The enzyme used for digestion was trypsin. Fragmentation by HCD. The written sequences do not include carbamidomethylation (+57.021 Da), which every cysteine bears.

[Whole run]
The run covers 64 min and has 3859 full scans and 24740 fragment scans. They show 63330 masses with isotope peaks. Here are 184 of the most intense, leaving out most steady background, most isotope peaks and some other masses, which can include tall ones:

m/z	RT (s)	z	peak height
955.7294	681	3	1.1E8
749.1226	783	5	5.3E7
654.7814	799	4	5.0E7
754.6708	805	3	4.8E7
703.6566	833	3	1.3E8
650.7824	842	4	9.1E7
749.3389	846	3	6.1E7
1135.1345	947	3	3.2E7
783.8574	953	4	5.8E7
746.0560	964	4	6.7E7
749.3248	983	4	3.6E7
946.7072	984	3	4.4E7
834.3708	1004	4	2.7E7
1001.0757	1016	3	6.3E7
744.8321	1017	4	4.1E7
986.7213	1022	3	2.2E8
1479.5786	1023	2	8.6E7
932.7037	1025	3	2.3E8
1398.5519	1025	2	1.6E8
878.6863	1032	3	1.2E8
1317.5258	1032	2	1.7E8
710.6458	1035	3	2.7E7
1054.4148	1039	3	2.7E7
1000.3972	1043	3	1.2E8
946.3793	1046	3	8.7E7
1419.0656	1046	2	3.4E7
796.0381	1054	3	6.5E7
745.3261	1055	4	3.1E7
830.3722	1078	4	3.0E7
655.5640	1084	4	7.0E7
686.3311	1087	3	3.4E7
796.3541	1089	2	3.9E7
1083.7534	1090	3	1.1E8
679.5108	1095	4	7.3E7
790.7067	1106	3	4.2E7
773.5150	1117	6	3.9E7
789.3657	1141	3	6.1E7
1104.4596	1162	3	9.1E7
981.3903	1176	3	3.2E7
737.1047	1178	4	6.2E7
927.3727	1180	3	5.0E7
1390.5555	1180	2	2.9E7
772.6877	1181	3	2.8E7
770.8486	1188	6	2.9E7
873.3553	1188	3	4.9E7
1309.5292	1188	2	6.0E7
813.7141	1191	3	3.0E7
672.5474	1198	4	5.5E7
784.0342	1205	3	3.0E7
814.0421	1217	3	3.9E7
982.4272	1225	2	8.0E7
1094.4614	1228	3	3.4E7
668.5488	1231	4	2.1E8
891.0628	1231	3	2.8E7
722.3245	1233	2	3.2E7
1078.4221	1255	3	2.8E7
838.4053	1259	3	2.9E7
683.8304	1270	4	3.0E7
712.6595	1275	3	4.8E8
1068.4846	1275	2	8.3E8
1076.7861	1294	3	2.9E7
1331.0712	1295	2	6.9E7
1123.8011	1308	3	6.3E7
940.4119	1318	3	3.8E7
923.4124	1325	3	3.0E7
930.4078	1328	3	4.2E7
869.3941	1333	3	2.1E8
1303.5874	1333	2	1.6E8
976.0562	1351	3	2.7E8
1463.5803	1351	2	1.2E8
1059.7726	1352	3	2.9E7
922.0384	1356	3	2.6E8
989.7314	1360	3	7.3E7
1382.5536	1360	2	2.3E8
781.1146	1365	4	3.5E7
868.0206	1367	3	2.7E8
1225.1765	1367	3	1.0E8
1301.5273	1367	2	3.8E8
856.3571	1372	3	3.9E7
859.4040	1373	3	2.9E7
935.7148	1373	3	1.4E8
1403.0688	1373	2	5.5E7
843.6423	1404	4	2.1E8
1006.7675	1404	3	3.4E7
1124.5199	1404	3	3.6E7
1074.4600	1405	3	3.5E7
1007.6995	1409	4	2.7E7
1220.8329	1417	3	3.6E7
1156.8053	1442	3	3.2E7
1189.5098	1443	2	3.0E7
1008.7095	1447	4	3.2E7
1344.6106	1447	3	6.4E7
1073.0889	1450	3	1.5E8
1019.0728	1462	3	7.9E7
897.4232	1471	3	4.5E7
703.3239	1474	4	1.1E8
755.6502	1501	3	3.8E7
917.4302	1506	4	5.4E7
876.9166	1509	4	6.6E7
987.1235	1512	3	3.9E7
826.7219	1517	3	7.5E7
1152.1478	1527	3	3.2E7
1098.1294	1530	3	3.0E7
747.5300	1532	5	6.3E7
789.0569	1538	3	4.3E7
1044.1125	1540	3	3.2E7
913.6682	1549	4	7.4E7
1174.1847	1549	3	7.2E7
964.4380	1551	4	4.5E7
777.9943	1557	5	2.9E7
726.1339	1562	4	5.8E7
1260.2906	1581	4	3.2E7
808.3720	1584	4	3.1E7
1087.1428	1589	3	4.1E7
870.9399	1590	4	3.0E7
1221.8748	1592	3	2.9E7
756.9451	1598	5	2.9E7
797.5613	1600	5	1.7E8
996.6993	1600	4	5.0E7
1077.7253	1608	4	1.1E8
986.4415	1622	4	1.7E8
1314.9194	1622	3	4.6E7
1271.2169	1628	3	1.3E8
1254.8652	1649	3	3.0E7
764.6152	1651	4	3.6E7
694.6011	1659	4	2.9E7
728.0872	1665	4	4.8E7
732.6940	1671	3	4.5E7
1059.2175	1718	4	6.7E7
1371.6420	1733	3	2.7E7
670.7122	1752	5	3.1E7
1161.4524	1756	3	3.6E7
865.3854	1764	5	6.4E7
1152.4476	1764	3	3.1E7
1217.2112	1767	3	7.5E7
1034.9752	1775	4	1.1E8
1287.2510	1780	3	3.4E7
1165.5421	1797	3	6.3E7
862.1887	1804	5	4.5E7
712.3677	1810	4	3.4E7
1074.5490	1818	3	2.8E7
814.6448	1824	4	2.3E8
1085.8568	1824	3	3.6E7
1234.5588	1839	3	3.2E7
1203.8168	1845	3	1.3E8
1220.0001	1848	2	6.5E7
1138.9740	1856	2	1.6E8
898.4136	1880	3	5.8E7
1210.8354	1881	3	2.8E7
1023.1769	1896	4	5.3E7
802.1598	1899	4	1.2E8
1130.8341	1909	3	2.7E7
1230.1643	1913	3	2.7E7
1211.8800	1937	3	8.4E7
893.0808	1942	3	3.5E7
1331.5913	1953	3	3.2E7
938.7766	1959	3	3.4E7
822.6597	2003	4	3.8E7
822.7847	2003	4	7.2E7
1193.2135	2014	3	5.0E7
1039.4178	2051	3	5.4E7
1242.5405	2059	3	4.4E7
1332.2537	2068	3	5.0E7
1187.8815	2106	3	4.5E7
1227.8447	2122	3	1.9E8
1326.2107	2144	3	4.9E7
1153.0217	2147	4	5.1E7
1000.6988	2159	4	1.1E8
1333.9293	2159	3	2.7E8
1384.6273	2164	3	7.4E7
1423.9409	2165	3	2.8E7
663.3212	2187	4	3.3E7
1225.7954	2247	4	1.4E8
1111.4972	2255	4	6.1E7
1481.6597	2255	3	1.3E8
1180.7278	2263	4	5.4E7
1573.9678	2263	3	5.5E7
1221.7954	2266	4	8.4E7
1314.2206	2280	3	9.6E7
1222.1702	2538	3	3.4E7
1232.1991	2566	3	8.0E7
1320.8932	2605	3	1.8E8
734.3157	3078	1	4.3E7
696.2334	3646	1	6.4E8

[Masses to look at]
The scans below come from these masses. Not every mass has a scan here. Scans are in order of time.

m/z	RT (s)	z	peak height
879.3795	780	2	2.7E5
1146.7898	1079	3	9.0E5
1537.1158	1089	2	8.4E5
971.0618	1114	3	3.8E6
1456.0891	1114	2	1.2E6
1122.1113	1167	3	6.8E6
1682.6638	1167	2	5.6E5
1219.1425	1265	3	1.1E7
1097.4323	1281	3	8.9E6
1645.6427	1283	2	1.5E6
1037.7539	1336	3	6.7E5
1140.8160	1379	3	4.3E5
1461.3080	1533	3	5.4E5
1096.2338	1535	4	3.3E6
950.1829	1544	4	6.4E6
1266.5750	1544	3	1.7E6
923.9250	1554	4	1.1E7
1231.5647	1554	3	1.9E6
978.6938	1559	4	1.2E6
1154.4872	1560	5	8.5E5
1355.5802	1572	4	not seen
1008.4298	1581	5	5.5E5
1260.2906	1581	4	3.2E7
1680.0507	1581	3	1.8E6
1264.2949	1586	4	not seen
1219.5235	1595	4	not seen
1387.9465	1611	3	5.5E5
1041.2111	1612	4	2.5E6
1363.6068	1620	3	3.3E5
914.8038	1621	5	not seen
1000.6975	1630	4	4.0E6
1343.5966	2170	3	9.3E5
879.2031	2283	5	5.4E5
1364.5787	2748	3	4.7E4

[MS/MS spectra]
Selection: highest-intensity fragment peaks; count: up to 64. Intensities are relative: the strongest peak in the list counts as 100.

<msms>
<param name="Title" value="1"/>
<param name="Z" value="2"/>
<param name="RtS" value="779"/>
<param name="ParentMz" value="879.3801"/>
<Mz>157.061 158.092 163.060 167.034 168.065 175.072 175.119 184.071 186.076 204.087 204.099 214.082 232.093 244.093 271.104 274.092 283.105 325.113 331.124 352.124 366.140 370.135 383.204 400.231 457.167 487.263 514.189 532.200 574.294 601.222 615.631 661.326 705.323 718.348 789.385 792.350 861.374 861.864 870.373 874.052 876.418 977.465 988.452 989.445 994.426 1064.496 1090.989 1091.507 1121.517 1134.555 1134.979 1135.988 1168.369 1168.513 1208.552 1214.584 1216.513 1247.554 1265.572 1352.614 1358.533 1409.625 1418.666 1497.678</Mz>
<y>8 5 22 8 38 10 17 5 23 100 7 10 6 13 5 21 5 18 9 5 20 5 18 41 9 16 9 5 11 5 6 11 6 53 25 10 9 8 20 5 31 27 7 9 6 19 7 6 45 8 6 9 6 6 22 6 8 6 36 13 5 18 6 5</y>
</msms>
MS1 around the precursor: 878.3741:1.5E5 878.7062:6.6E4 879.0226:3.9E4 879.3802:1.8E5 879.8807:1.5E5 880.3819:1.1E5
Fragment annotation: 175.119 -> y1 +R; 400.231 -> y4 +PGA; 487.263 -> y5 +S; 574.294 -> y6 +S; 661.326 -> y7 +S; 718.348 -> y8 +G; 789.385 -> y9 +A; 876.418 -> y10 +S; 977.465 -> y11 +T; 1064.496 -> y12 +S; 1121.517 -> y13 +G; 1208.552 -> y14 +S; 1265.572 -> y15 +G; 1352.614 -> y16 +S; 1409.625 -> y17 +G; 705.323 -> y17²⁺; 792.350 -> y19²⁺ +SS; 175.072 -> b2 +SS; 1358.533 -> b17; 158.092 -> y1-NH3; 383.204 -> y4-NH3; 1247.554 -> y15-H2O; 157.061 -> b2-H2O; 244.093 -> b3-H2O; 331.124 -> b4-H2O; 532.200 -> b7-H2O; 870.373 -> parent-H2O²⁺; 214.082 -> internal-SSG-H2O; 232.093 -> internal-SSG
Candidate sequences:
  SSSSGSGSGSTSAGSSSPGAR	99%

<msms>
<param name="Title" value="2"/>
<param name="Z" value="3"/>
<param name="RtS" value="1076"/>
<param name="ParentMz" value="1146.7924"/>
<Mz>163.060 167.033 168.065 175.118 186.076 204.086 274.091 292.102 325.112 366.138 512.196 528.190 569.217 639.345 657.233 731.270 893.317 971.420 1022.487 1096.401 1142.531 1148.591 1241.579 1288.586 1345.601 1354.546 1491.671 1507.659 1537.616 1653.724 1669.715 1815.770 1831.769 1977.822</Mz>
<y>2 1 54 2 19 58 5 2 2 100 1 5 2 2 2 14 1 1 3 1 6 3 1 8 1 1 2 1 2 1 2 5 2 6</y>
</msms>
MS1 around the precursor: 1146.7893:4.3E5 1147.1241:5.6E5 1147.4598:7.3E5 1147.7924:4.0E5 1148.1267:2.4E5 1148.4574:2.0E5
Fragment annotation: 175.118 -> y1 +R; 639.345 -> y5; 168.065 -> HexNAc-2H2O oxonium; 186.076 -> HexNAc-H2O oxonium; 204.086 -> HexNAc oxonium; 366.138 -> HexHexNAc oxonium; 512.196 -> HexHexNAcFuc oxonium; 528.190 -> Hex2HexNAc oxonium; 1142.531 -> Y1; 1288.586 -> Y1+Fuc; 1345.601 -> Y2; 1491.671 -> Y2+Fuc; 1507.659 -> Y3; 1669.715 -> Y4; 1831.769 -> Y5
Candidate sequences:
  ANDTSYIR plus an N-glycan near 2499 Da; its composition is open	90%

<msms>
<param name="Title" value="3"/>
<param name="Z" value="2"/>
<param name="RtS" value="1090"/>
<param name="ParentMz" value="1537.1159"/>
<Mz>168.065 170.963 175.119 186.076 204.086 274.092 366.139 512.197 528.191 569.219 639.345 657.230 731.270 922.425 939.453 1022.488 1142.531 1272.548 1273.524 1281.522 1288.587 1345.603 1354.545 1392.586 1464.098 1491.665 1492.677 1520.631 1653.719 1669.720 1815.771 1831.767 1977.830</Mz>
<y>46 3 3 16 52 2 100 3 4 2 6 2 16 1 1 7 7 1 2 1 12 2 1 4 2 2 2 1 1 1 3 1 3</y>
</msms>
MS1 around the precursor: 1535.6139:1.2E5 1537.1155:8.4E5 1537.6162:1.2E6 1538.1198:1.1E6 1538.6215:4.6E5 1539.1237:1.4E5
Fragment annotation: 175.119 -> y1 +R; 639.345 -> y5; 168.065 -> HexNAc-2H2O oxonium; 186.076 -> HexNAc-H2O oxonium; 204.086 -> HexNAc oxonium; 366.139 -> HexHexNAc oxonium; 512.197 -> HexHexNAcFuc oxonium; 528.191 -> Hex2HexNAc oxonium; 939.453 -> Y0; 1142.531 -> Y1; 1288.587 -> Y1+Fuc; 1345.603 -> Y2; 1491.665 -> Y2+Fuc; 1669.720 -> Y4; 1831.767 -> Y5; 1492.677 -> Y2+Fuc iso1
Candidate sequences:
  AN[Glycan:HexNAc5Hex6Fuc1]DTSYIR	90%

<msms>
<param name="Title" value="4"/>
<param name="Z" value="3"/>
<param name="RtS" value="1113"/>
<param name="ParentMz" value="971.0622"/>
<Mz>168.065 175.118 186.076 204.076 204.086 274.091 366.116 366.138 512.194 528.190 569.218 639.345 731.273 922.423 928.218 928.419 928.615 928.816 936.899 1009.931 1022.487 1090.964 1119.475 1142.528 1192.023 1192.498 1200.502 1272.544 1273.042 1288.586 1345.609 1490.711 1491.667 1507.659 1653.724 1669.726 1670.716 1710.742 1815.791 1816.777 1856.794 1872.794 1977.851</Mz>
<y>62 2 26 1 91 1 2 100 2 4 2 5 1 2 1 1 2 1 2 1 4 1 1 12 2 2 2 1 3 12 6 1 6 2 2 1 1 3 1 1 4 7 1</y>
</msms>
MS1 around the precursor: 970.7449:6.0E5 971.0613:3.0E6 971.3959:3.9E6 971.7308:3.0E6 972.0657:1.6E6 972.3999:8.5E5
Fragment annotation: 175.118 -> y1 +R; 639.345 -> y5; 168.065 -> HexNAc-2H2O oxonium; 186.076 -> HexNAc-H2O oxonium; 204.086 -> HexNAc oxonium; 366.138 -> HexHexNAc oxonium; 512.194 -> HexHexNAcFuc oxonium; 528.190 -> Hex2HexNAc oxonium; 1142.528 -> Y1; 1288.586 -> Y1+Fuc; 1345.609 -> Y2; 1491.667 -> Y2+Fuc; 1507.659 -> Y3; 1669.726 -> Y4; 1670.716 -> Y4 iso1
Candidate sequences:
  AN[Glycan:HexNAc5Hex5Fuc1]DTSYIR	90%

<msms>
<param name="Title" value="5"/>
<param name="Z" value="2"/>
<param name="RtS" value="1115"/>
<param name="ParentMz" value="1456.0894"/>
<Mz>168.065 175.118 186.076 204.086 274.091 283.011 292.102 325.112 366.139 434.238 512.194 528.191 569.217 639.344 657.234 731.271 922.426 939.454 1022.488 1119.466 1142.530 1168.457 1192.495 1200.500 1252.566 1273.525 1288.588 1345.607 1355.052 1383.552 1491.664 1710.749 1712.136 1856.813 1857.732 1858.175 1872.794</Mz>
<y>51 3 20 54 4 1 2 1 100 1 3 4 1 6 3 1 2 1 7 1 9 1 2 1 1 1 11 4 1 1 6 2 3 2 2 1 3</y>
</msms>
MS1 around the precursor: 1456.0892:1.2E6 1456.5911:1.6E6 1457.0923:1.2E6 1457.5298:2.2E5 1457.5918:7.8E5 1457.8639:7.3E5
Fragment annotation: 175.118 -> y1 +R; 639.344 -> y5; 434.238 -> y3-NH3; 168.065 -> HexNAc-2H2O oxonium; 186.076 -> HexNAc-H2O oxonium; 204.086 -> HexNAc oxonium; 366.139 -> HexHexNAc oxonium; 512.194 -> HexHexNAcFuc oxonium; 528.191 -> Hex2HexNAc oxonium; 939.454 -> Y0; 1142.530 -> Y1; 1288.588 -> Y1+Fuc; 1345.607 -> Y2; 1491.664 -> Y2+Fuc
Candidate sequences:
  ANDTSYIR with an N-glycan of about 1972 Da, composition not settled	90%

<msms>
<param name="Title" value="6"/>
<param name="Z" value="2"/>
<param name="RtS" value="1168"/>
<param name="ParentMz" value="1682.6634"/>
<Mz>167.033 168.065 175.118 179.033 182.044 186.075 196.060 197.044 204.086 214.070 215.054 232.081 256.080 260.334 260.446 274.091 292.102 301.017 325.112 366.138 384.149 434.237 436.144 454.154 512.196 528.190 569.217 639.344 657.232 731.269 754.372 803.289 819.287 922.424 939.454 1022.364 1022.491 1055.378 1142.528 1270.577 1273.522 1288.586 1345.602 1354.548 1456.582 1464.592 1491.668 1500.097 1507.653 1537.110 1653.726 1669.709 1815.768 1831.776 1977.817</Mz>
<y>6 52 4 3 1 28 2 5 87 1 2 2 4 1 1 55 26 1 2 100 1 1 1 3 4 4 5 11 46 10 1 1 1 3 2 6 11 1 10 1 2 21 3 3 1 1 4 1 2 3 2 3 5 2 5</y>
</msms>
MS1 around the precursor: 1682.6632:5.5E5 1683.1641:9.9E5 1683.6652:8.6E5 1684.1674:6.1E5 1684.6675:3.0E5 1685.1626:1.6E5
Fragment annotation: 175.118 -> y1 +R; 639.344 -> y5; 754.372 -> y6 +D; 434.237 -> y3-NH3; 384.149 -> b4-H2O; 168.065 -> HexNAc-2H2O oxonium; 186.075 -> HexNAc-H2O oxonium; 204.086 -> HexNAc oxonium; 274.091 -> NeuAc-H2O oxonium; 292.102 -> NeuAc oxonium; 366.138 -> HexHexNAc oxonium; 512.196 -> HexHexNAcFuc oxonium; 528.190 -> Hex2HexNAc oxonium; 657.232 -> HexHexNAcNeuAc oxonium; 939.454 -> Y0; 1142.528 -> Y1; 1288.586 -> Y1+Fuc; 1345.602 -> Y2; 1491.668 -> Y2+Fuc; 1507.653 -> Y3; 1669.709 -> Y4; 1831.776 -> Y5
Candidate sequences:
  AN[Glycan:HexNAc5Hex6Fuc1NeuAc1]DTSYIR	90%

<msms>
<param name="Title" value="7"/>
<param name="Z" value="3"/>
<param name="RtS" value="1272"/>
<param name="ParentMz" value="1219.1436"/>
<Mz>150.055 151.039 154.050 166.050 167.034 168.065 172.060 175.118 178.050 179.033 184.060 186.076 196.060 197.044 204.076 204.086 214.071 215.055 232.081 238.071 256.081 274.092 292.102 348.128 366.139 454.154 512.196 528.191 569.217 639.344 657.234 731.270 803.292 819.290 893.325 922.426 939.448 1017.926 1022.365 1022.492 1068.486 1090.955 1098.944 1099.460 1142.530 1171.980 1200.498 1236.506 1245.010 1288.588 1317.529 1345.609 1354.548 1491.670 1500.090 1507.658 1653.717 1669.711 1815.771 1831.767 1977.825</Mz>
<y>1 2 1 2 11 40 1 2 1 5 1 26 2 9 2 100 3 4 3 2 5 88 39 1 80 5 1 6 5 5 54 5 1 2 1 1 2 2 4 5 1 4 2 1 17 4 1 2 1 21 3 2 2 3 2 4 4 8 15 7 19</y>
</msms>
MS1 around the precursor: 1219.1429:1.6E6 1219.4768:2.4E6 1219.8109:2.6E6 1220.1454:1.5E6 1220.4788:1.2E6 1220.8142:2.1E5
Fragment annotation: 175.118 -> y1 +R; 639.344 -> y5; 168.065 -> HexNAc-2H2O oxonium; 186.076 -> HexNAc-H2O oxonium; 204.086 -> HexNAc oxonium; 274.092 -> NeuAc-H2O oxonium; 292.102 -> NeuAc oxonium; 366.139 -> HexHexNAc oxonium; 512.196 -> HexHexNAcFuc oxonium; 528.191 -> Hex2HexNAc oxonium; 657.234 -> HexHexNAcNeuAc oxonium; 939.448 -> Y0; 1142.530 -> Y1; 1288.588 -> Y1+Fuc; 1345.609 -> Y2; 1491.670 -> Y2+Fuc; 1507.658 -> Y3; 1669.711 -> Y4; 1831.767 -> Y5
Candidate sequences:
  AN[Glycan:HexNAc5Hex6Fuc1NeuAc2]DTSYIR	90%

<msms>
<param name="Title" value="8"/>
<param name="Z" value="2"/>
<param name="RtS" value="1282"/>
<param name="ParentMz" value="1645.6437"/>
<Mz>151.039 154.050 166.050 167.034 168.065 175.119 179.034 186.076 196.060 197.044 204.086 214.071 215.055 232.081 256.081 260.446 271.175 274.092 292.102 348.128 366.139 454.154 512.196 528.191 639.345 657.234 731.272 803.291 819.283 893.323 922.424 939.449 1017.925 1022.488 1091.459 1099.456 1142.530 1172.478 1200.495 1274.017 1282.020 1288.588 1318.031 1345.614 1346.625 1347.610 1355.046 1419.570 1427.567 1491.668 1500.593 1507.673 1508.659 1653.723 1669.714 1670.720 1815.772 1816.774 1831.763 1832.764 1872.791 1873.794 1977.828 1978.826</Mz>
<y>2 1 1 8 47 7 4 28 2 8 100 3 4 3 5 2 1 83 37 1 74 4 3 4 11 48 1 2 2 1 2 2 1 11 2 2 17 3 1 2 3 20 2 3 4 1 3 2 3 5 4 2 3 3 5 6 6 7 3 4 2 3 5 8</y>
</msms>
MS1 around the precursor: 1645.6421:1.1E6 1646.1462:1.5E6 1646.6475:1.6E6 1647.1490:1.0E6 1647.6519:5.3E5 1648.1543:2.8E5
Fragment annotation: 175.119 -> y1 +R; 639.345 -> y5; 271.175 -> y2-NH3; 168.065 -> HexNAc-2H2O oxonium; 186.076 -> HexNAc-H2O oxonium; 204.086 -> HexNAc oxonium; 274.092 -> NeuAc-H2O oxonium; 292.102 -> NeuAc oxonium; 366.139 -> HexHexNAc oxonium; 512.196 -> HexHexNAcFuc oxonium; 528.191 -> Hex2HexNAc oxonium; 657.234 -> HexHexNAcNeuAc oxonium; 939.449 -> Y0; 1142.530 -> Y1; 1288.588 -> Y1+Fuc; 1345.614 -> Y2; 1491.668 -> Y2+Fuc; 1507.673 -> Y3; 1669.714 -> Y4; 1831.763 -> Y5; 1346.625 -> Y2 iso1; 1670.720 -> Y4 iso1; 1832.764 -> Y5 iso1
Candidate sequences:
  AN[Glycan:HexNAc4Hex5Fuc1NeuAc2]DTSYIR	90%

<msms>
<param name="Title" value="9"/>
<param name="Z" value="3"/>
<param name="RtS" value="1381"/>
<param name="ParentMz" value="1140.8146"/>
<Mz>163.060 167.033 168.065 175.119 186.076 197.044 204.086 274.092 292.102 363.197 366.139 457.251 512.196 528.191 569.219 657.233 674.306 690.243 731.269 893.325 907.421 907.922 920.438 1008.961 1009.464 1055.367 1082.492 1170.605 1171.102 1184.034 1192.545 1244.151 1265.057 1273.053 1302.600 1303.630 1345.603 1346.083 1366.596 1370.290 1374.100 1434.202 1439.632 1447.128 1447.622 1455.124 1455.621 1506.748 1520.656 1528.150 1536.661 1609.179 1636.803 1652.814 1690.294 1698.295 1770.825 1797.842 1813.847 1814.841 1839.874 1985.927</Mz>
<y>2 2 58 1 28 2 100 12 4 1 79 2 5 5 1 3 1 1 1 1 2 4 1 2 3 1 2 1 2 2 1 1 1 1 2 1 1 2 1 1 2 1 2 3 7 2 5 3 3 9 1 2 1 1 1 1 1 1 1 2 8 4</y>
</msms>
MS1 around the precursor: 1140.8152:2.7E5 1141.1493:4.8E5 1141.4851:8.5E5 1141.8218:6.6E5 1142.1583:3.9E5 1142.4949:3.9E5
Fragment annotation: none
Candidate sequences: no confident match

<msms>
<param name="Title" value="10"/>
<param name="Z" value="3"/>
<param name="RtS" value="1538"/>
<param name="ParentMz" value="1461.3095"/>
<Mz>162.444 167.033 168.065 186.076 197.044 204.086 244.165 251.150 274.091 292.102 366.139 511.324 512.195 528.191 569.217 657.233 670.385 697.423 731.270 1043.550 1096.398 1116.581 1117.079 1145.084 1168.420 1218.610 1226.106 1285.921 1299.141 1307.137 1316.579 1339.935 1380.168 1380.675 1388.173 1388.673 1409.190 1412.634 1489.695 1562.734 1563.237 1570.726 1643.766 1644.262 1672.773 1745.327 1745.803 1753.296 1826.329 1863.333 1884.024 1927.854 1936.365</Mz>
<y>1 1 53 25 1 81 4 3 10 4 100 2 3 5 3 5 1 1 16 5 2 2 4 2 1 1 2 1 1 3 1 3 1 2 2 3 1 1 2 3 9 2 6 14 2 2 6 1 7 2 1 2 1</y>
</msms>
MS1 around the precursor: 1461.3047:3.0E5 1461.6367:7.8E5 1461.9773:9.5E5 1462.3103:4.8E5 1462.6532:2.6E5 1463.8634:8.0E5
Fragment annotation: 244.165 -> y2 +PK; 511.324 -> y5 +GPL; 697.423 -> y7 +SV; 251.150 -> b2 +LH; 168.065 -> HexNAc-2H2O oxonium; 186.076 -> HexNAc-H2O oxonium; 204.086 -> HexNAc oxonium; 366.139 -> HexHexNAc oxonium; 512.195 -> HexHexNAcFuc oxonium; 528.191 -> Hex2HexNAc oxonium; 1043.550 -> Y1²⁺; 1116.581 -> Y1+Fuc²⁺; 1145.084 -> Y2²⁺; 1226.106 -> Y3²⁺; 1307.137 -> Y4²⁺; 1388.173 -> Y5²⁺; 1117.079 -> Y1+Fuc²⁺ iso1; 1388.673 -> Y5²⁺ iso1
Candidate sequences:
  LHINHNNLTESVGPLPK with an N-glycan of about 2499 Da, composition not settled	90%

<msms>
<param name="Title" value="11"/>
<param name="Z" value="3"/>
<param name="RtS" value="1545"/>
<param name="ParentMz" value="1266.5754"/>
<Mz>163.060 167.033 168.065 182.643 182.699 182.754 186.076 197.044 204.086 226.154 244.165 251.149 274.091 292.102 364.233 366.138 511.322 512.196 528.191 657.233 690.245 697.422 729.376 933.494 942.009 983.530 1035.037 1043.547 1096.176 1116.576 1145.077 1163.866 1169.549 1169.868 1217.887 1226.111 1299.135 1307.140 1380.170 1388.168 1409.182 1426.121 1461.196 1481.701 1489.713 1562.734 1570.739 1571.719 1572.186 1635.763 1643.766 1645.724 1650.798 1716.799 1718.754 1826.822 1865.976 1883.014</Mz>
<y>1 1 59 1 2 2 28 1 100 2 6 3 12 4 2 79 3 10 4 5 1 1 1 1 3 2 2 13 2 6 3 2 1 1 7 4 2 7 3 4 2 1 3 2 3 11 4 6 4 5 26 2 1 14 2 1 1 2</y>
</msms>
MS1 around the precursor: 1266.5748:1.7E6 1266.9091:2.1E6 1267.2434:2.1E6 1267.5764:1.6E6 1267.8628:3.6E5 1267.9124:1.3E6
Fragment annotation: 244.165 -> y2 +PK; 511.322 -> y5 +GPL; 697.422 -> y7 +SV; 251.149 -> b2 +LH; 364.233 -> b3 +I; 729.376 -> b6 +NHN; 226.154 -> y2-H2O; 168.065 -> HexNAc-2H2O oxonium; 186.076 -> HexNAc-H2O oxonium; 204.086 -> HexNAc oxonium; 366.138 -> HexHexNAc oxonium; 512.196 -> HexHexNAcFuc oxonium; 528.191 -> Hex2HexNAc oxonium; 942.009 -> Y0²⁺; 1043.547 -> Y1²⁺; 1116.576 -> Y1+Fuc²⁺; 1145.077 -> Y2²⁺; 1226.111 -> Y3²⁺; 1307.140 -> Y4²⁺; 1388.168 -> Y5²⁺; 1883.014 -> Y0
Candidate sequences:
  LHINHNNLTESVGPLPK carrying about 1915 Da of N-glycan of unsettled composition	90%

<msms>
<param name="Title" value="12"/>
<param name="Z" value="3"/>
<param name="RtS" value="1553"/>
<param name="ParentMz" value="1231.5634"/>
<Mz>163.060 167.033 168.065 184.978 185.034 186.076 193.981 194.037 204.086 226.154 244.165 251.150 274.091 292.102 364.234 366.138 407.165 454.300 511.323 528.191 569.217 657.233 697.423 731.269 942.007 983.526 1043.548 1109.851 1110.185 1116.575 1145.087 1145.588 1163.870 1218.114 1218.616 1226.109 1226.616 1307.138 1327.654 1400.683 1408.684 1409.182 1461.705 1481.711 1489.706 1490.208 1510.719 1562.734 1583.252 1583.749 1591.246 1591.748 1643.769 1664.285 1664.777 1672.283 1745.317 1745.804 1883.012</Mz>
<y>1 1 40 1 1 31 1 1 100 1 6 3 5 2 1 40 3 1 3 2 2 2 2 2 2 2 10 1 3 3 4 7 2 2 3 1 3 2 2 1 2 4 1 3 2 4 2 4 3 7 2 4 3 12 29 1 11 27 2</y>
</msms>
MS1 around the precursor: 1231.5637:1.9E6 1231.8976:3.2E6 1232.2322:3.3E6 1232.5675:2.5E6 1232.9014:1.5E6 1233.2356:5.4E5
Fragment annotation: 244.165 -> y2 +PK; 454.300 -> y4 +PL; 511.323 -> y5 +G; 697.423 -> y7 +SV; 251.150 -> b2 +LH; 364.234 -> b3 +I; 226.154 -> y2-H2O; 168.065 -> HexNAc-2H2O oxonium; 186.076 -> HexNAc-H2O oxonium; 204.086 -> HexNAc oxonium; 366.138 -> HexHexNAc oxonium; 528.191 -> Hex2HexNAc oxonium; 942.007 -> Y0²⁺; 1043.548 -> Y1²⁺; 1116.575 -> Y1+Fuc²⁺; 1145.087 -> Y2²⁺; 1218.114 -> Y2+Fuc²⁺; 1226.109 -> Y3²⁺; 1307.138 -> Y4²⁺; 1883.012 -> Y0; 1145.588 -> Y2²⁺ iso1; 1218.616 -> Y2+Fuc²⁺ iso1; 1226.616 -> Y3²⁺ iso1
Candidate sequences:
  LHINHNNLTESVGPLPK, glycosylated (about 1810 Da of glycan, composition uncertain)	90%

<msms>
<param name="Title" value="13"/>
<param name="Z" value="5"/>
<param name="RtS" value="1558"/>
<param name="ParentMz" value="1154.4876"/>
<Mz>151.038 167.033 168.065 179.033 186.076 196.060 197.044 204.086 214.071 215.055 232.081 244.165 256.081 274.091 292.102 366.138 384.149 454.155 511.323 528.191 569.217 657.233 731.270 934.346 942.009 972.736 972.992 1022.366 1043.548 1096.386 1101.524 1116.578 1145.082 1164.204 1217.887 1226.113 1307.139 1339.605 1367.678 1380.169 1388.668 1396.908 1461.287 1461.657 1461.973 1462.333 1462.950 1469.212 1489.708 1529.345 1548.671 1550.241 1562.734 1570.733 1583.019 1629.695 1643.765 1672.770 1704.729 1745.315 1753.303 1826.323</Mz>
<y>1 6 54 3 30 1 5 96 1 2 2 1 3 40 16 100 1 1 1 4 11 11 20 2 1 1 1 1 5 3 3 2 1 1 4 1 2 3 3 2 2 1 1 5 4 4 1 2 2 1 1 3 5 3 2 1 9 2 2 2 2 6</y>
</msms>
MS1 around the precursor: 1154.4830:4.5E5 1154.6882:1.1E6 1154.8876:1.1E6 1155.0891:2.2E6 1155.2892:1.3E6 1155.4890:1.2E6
Fragment annotation: none
Candidate sequences: unknown

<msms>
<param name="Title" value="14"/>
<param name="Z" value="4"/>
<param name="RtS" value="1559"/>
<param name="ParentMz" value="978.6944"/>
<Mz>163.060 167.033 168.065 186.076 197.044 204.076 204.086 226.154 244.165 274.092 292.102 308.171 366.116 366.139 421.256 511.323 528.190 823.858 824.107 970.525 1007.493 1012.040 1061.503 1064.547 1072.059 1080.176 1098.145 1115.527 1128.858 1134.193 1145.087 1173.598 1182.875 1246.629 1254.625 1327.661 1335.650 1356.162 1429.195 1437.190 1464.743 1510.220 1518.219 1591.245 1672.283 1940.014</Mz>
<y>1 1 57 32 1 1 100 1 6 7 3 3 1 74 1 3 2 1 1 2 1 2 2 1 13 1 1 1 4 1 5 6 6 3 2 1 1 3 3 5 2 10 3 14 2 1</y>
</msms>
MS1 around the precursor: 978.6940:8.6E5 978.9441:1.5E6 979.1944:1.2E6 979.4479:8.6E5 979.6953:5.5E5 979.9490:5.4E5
Fragment annotation: none
Candidate sequences: none found

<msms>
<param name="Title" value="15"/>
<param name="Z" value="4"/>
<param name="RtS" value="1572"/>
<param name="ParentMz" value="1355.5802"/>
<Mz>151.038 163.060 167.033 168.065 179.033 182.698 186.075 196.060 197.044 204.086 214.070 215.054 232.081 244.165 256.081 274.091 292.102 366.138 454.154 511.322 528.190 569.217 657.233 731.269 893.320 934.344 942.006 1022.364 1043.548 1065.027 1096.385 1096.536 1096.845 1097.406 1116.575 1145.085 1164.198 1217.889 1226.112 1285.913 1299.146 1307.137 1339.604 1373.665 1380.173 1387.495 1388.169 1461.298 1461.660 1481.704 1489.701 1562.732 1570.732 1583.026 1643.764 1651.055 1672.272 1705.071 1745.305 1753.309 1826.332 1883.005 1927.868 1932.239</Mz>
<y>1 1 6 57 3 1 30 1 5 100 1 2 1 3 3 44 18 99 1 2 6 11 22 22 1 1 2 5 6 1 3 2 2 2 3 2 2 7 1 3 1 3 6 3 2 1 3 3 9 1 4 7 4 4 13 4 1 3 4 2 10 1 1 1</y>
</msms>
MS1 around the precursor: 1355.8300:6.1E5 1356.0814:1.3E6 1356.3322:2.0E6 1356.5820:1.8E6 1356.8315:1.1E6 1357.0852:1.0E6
Fragment annotation: none
Candidate sequences: unassigned

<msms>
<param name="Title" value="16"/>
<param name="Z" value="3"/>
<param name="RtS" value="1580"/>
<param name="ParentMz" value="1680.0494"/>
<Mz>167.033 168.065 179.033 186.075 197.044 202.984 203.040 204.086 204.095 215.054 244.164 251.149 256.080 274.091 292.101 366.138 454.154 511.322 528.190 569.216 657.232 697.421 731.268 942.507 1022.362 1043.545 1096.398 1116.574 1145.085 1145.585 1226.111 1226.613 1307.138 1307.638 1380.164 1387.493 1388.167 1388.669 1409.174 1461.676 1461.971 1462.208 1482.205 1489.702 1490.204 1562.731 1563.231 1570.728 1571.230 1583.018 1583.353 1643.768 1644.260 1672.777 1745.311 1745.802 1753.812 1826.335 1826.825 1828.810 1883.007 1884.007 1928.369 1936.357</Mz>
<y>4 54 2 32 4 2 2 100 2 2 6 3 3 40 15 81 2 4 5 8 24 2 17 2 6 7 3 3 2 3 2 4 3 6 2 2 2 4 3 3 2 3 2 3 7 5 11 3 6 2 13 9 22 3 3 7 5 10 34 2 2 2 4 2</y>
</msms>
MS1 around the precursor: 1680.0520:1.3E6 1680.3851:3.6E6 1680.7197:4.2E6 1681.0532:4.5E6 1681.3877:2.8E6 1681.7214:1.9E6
Fragment annotation: 244.164 -> y2 +PK; 511.322 -> y5 +GPL; 697.421 -> y7 +SV; 251.149 -> b2 +LH; 168.065 -> HexNAc-2H2O oxonium; 186.075 -> HexNAc-H2O oxonium; 204.086 -> HexNAc oxonium; 274.091 -> NeuAc-H2O oxonium; 292.101 -> NeuAc oxonium; 366.138 -> HexHexNAc oxonium; 528.190 -> Hex2HexNAc oxonium; 657.232 -> HexHexNAcNeuAc oxonium; 1043.545 -> Y1²⁺; 1116.574 -> Y1+Fuc²⁺; 1145.085 -> Y2²⁺; 1226.111 -> Y3²⁺; 1307.138 -> Y4²⁺; 1388.167 -> Y5²⁺; 1883.007 -> Y0; 1145.585 -> Y2²⁺ iso1; 1226.613 -> Y3²⁺ iso1; 1307.638 -> Y4²⁺ iso1; 1388.669 -> Y5²⁺ iso1; 1884.007 -> Y0 iso1
Candidate sequences:
  LHINHNNLTESVGPLPK plus an N-glycan near 3155 Da; its composition is open	90%

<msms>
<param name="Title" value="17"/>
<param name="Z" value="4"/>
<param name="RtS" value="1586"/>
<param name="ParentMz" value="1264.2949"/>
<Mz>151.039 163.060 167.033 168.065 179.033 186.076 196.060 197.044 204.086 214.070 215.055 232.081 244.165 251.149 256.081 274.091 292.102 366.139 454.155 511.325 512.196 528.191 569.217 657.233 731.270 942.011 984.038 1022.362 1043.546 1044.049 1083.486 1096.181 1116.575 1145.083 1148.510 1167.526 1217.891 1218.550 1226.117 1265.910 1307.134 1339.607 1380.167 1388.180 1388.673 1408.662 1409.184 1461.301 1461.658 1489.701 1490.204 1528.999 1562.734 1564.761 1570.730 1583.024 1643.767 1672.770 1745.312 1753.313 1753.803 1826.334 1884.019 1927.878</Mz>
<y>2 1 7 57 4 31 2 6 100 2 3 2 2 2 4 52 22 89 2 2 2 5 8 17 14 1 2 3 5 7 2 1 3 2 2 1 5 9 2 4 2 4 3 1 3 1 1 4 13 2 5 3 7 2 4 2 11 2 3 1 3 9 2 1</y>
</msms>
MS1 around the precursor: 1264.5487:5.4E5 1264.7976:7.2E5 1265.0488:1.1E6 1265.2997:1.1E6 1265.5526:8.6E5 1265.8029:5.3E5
Fragment annotation: none
Candidate sequences: unknown

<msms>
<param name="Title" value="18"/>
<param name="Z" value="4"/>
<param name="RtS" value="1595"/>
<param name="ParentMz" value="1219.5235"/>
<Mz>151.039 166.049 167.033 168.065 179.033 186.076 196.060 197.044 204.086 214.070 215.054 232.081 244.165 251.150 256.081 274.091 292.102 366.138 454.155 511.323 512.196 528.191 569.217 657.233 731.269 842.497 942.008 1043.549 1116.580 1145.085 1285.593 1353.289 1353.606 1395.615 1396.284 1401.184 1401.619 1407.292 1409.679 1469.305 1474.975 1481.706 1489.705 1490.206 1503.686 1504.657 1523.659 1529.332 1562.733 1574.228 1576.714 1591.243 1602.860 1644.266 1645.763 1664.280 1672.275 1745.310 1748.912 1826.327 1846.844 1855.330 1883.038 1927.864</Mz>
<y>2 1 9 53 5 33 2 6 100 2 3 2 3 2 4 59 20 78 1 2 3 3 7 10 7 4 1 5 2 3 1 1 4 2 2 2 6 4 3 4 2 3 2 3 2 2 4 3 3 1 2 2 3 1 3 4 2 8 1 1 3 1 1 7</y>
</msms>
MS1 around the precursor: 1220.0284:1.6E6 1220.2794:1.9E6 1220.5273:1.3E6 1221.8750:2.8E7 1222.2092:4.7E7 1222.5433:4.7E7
Fragment annotation: none
Candidate sequences: unassigned

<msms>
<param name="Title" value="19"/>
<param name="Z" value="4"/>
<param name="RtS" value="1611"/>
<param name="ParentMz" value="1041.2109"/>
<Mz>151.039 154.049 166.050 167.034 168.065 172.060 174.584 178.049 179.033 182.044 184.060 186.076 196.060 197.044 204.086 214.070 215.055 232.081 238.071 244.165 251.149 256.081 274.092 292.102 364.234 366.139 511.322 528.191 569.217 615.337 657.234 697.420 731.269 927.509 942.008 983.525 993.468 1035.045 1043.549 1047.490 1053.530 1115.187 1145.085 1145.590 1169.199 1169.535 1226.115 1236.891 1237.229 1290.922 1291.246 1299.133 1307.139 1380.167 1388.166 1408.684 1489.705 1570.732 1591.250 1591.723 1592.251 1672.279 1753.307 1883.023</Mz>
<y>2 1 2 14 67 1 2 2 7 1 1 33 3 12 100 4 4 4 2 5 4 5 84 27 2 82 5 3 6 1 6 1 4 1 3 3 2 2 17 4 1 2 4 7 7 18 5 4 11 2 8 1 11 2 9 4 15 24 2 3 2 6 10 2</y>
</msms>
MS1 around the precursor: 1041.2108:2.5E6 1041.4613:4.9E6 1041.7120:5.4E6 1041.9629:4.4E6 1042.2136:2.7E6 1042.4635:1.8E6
Fragment annotation: 244.165 -> y2 +PK; 511.322 -> y5 +GPL; 697.420 -> y7 +SV; 927.509 -> y9 +TE; 251.149 -> b2 +LH; 364.234 -> b3 +I; 615.337 -> b5 +NH; 168.065 -> HexNAc-2H2O oxonium; 186.076 -> HexNAc-H2O oxonium; 204.086 -> HexNAc oxonium; 274.092 -> NeuAc-H2O oxonium; 292.102 -> NeuAc oxonium; 366.139 -> HexHexNAc oxonium; 528.191 -> Hex2HexNAc oxonium; 657.234 -> HexHexNAcNeuAc oxonium; 942.008 -> Y0²⁺; 1043.549 -> Y1²⁺; 1145.085 -> Y2²⁺; 1226.115 -> Y3²⁺; 1307.139 -> Y4²⁺; 1388.166 -> Y5²⁺; 1883.023 -> Y0; 1145.590 -> Y2²⁺ iso1
Candidate sequences:
  LHINHNN[Glycan:HexNAc5Hex6NeuAc1]LTESVGPLPK	90%

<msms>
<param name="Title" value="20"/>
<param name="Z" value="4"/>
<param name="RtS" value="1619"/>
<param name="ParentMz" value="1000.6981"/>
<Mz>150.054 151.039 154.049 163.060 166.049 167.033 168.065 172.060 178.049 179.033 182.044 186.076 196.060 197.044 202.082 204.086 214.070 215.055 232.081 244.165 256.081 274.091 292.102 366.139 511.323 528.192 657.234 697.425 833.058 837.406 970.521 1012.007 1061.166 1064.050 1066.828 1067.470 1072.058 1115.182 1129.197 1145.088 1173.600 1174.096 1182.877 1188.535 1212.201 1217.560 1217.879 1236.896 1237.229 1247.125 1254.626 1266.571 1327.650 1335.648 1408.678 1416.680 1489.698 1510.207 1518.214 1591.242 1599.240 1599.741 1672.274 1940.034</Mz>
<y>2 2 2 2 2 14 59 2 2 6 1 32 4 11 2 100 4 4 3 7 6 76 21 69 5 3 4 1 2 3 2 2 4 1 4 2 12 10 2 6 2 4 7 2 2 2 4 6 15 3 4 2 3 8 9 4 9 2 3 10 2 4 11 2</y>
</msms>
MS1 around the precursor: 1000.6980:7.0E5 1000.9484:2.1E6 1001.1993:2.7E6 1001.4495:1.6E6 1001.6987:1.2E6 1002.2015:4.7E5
Fragment annotation: none
Candidate sequences: unassigned

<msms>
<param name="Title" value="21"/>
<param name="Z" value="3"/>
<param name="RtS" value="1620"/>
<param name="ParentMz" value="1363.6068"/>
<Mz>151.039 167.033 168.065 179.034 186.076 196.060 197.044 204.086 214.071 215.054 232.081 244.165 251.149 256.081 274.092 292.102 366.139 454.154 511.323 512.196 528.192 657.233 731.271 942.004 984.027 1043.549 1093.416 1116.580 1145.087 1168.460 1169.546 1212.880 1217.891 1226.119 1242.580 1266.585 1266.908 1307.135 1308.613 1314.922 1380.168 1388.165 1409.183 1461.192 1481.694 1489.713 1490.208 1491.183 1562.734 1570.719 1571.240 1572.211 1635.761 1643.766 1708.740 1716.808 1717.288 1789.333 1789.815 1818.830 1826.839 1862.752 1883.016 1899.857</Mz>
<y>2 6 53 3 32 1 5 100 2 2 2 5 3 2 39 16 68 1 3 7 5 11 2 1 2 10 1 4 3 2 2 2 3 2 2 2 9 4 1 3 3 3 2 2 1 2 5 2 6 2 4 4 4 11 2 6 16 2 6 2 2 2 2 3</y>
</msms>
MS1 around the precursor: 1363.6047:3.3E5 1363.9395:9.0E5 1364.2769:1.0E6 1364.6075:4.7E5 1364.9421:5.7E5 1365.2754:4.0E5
Fragment annotation: none
Candidate sequences: no confident match

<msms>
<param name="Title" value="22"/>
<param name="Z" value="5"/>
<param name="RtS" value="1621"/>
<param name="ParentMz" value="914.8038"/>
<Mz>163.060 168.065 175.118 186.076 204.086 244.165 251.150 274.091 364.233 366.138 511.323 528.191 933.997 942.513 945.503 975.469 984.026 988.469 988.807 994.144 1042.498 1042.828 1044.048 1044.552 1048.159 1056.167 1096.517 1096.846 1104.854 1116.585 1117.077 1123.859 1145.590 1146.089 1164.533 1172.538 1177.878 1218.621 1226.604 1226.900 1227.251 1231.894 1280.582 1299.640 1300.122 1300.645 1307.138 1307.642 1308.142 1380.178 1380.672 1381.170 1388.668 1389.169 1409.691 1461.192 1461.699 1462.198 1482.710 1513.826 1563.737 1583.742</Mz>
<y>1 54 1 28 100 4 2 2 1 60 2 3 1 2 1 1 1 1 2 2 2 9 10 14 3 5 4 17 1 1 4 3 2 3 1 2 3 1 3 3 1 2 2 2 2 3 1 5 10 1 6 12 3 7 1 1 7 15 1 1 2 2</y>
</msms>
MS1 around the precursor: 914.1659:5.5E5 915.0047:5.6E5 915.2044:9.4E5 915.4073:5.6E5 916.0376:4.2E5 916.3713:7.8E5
Fragment annotation: 244.165 -> y2 +PK; 511.323 -> y5 +GPL; 251.150 -> b2 +LH; 364.233 -> b3 +I; 168.065 -> HexNAc-2H2O oxonium; 186.076 -> HexNAc-H2O oxonium; 204.086 -> HexNAc oxonium; 366.138 -> HexHexNAc oxonium; 528.191 -> Hex2HexNAc oxonium; 1116.585 -> Y1+Fuc²⁺; 1307.138 -> Y4²⁺
Candidate sequences:
  LHINHNNLTESVGPLPK carrying about 2686 Da of N-glycan of unsettled composition, taking the precursor as the M+1 isotope peak	90%

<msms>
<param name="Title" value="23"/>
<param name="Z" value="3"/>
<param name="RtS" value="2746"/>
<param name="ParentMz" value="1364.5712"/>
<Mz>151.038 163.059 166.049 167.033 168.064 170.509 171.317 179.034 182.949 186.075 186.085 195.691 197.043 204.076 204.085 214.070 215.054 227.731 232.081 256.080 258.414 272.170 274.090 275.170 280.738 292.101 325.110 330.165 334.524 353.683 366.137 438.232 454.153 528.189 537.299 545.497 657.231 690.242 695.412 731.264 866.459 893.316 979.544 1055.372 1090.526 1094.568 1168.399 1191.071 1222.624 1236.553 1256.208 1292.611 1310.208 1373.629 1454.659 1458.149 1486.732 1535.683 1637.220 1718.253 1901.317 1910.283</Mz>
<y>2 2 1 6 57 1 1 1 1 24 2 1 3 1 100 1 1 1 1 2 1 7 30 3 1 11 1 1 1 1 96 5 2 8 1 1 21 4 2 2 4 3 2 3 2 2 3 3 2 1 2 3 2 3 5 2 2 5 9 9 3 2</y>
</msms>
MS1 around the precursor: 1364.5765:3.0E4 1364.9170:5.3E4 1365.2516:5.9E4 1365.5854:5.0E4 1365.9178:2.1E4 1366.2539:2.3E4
Fragment annotation: 275.170 -> y3 +GAK; 438.232 -> y4 +Y; 537.299 -> y5 +V; 866.459 -> y8 +SEL; 979.544 -> y9 +I; 1094.568 -> y10 +D; 1222.624 -> y11 +Q; 1486.732 -> y13 +TY; 168.064 -> HexNAc-2H2O oxonium; 186.075 -> HexNAc-H2O oxonium; 204.085 -> HexNAc oxonium; 274.090 -> NeuAc-H2O oxonium; 292.101 -> NeuAc oxonium; 366.137 -> HexHexNAc oxonium; 528.189 -> Hex2HexNAc oxonium; 657.231 -> HexHexNAcNeuAc oxonium; 1191.071 -> Y1²⁺; 1292.611 -> Y2²⁺; 1373.629 -> Y3²⁺; 1454.659 -> Y4²⁺; 1535.683 -> Y5²⁺; 330.165 -> internal-ISE
Candidate sequences:
  SLTFNETYQDISELVYGAK, glycosylated (about 1914 Da of glycan, composition uncertain)	90%

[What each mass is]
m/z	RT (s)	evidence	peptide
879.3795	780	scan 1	SSSSGSGSGSTSAGSSSPGAR
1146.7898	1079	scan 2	ANDTSYIR carrying about 2499 Da of N-glycan of unsettled composition
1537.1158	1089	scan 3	AN[Glycan:HexNAc5Hex6Fuc1]DTSYIR
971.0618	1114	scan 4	AN[Glycan:HexNAc5Hex5Fuc1]DTSYIR
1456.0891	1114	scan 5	ANDTSYIR, glycosylated (about 1972 Da of glycan, composition uncertain)
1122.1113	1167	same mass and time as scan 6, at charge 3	AN[Glycan:HexNAc5Hex6Fuc1NeuAc1]DTSYIR
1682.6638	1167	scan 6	AN[Glycan:HexNAc5Hex6Fuc1NeuAc1]DTSYIR
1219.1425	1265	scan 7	AN[Glycan:HexNAc5Hex6Fuc1NeuAc2]DTSYIR
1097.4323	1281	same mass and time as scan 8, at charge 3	AN[Glycan:HexNAc4Hex5Fuc1NeuAc2]DTSYIR
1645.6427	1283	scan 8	AN[Glycan:HexNAc4Hex5Fuc1NeuAc2]DTSYIR
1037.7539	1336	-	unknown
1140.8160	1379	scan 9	unknown
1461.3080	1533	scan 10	LHINHNNLTESVGPLPK carrying about 2499 Da of N-glycan of unsettled composition
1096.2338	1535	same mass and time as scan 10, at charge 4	LHINHNNLTESVGPLPK plus an N-glycan near 2499 Da; its composition is open
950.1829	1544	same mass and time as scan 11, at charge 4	LHINHNNLTESVGPLPK plus an N-glycan near 1915 Da; its composition is open
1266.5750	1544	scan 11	LHINHNNLTESVGPLPK carrying about 1915 Da of N-glycan of unsettled composition
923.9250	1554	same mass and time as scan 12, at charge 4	LHINHNNLTESVGPLPK plus an N-glycan near 1810 Da; its composition is open
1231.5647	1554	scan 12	LHINHNNLTESVGPLPK, glycosylated (about 1810 Da of glycan, composition uncertain)
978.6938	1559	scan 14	unknown
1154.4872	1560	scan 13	unknown
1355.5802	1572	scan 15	unknown
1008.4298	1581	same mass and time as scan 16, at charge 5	LHINHNNLTESVGPLPK plus an N-glycan near 3155 Da; its composition is open
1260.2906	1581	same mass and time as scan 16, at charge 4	LHINHNNLTESVGPLPK carrying about 3155 Da of N-glycan of unsettled composition
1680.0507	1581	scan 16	LHINHNNLTESVGPLPK carrying about 3155 Da of N-glycan of unsettled composition
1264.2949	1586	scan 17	unknown
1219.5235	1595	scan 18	unknown
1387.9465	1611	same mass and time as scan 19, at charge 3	LHINHNN[Glycan:HexNAc5Hex6NeuAc1]LTESVGPLPK
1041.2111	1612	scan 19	LHINHNN[Glycan:HexNAc5Hex6NeuAc1]LTESVGPLPK
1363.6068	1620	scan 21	unknown
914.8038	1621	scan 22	LHINHNNLTESVGPLPK plus an N-glycan near 2686 Da; its composition is open, taking the precursor as the M+1 isotope peak
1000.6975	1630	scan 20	unknown
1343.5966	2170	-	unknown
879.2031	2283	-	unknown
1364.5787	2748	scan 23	SLTFNETYQDISELVYGAK with an N-glycan of about 1914 Da, composition not settled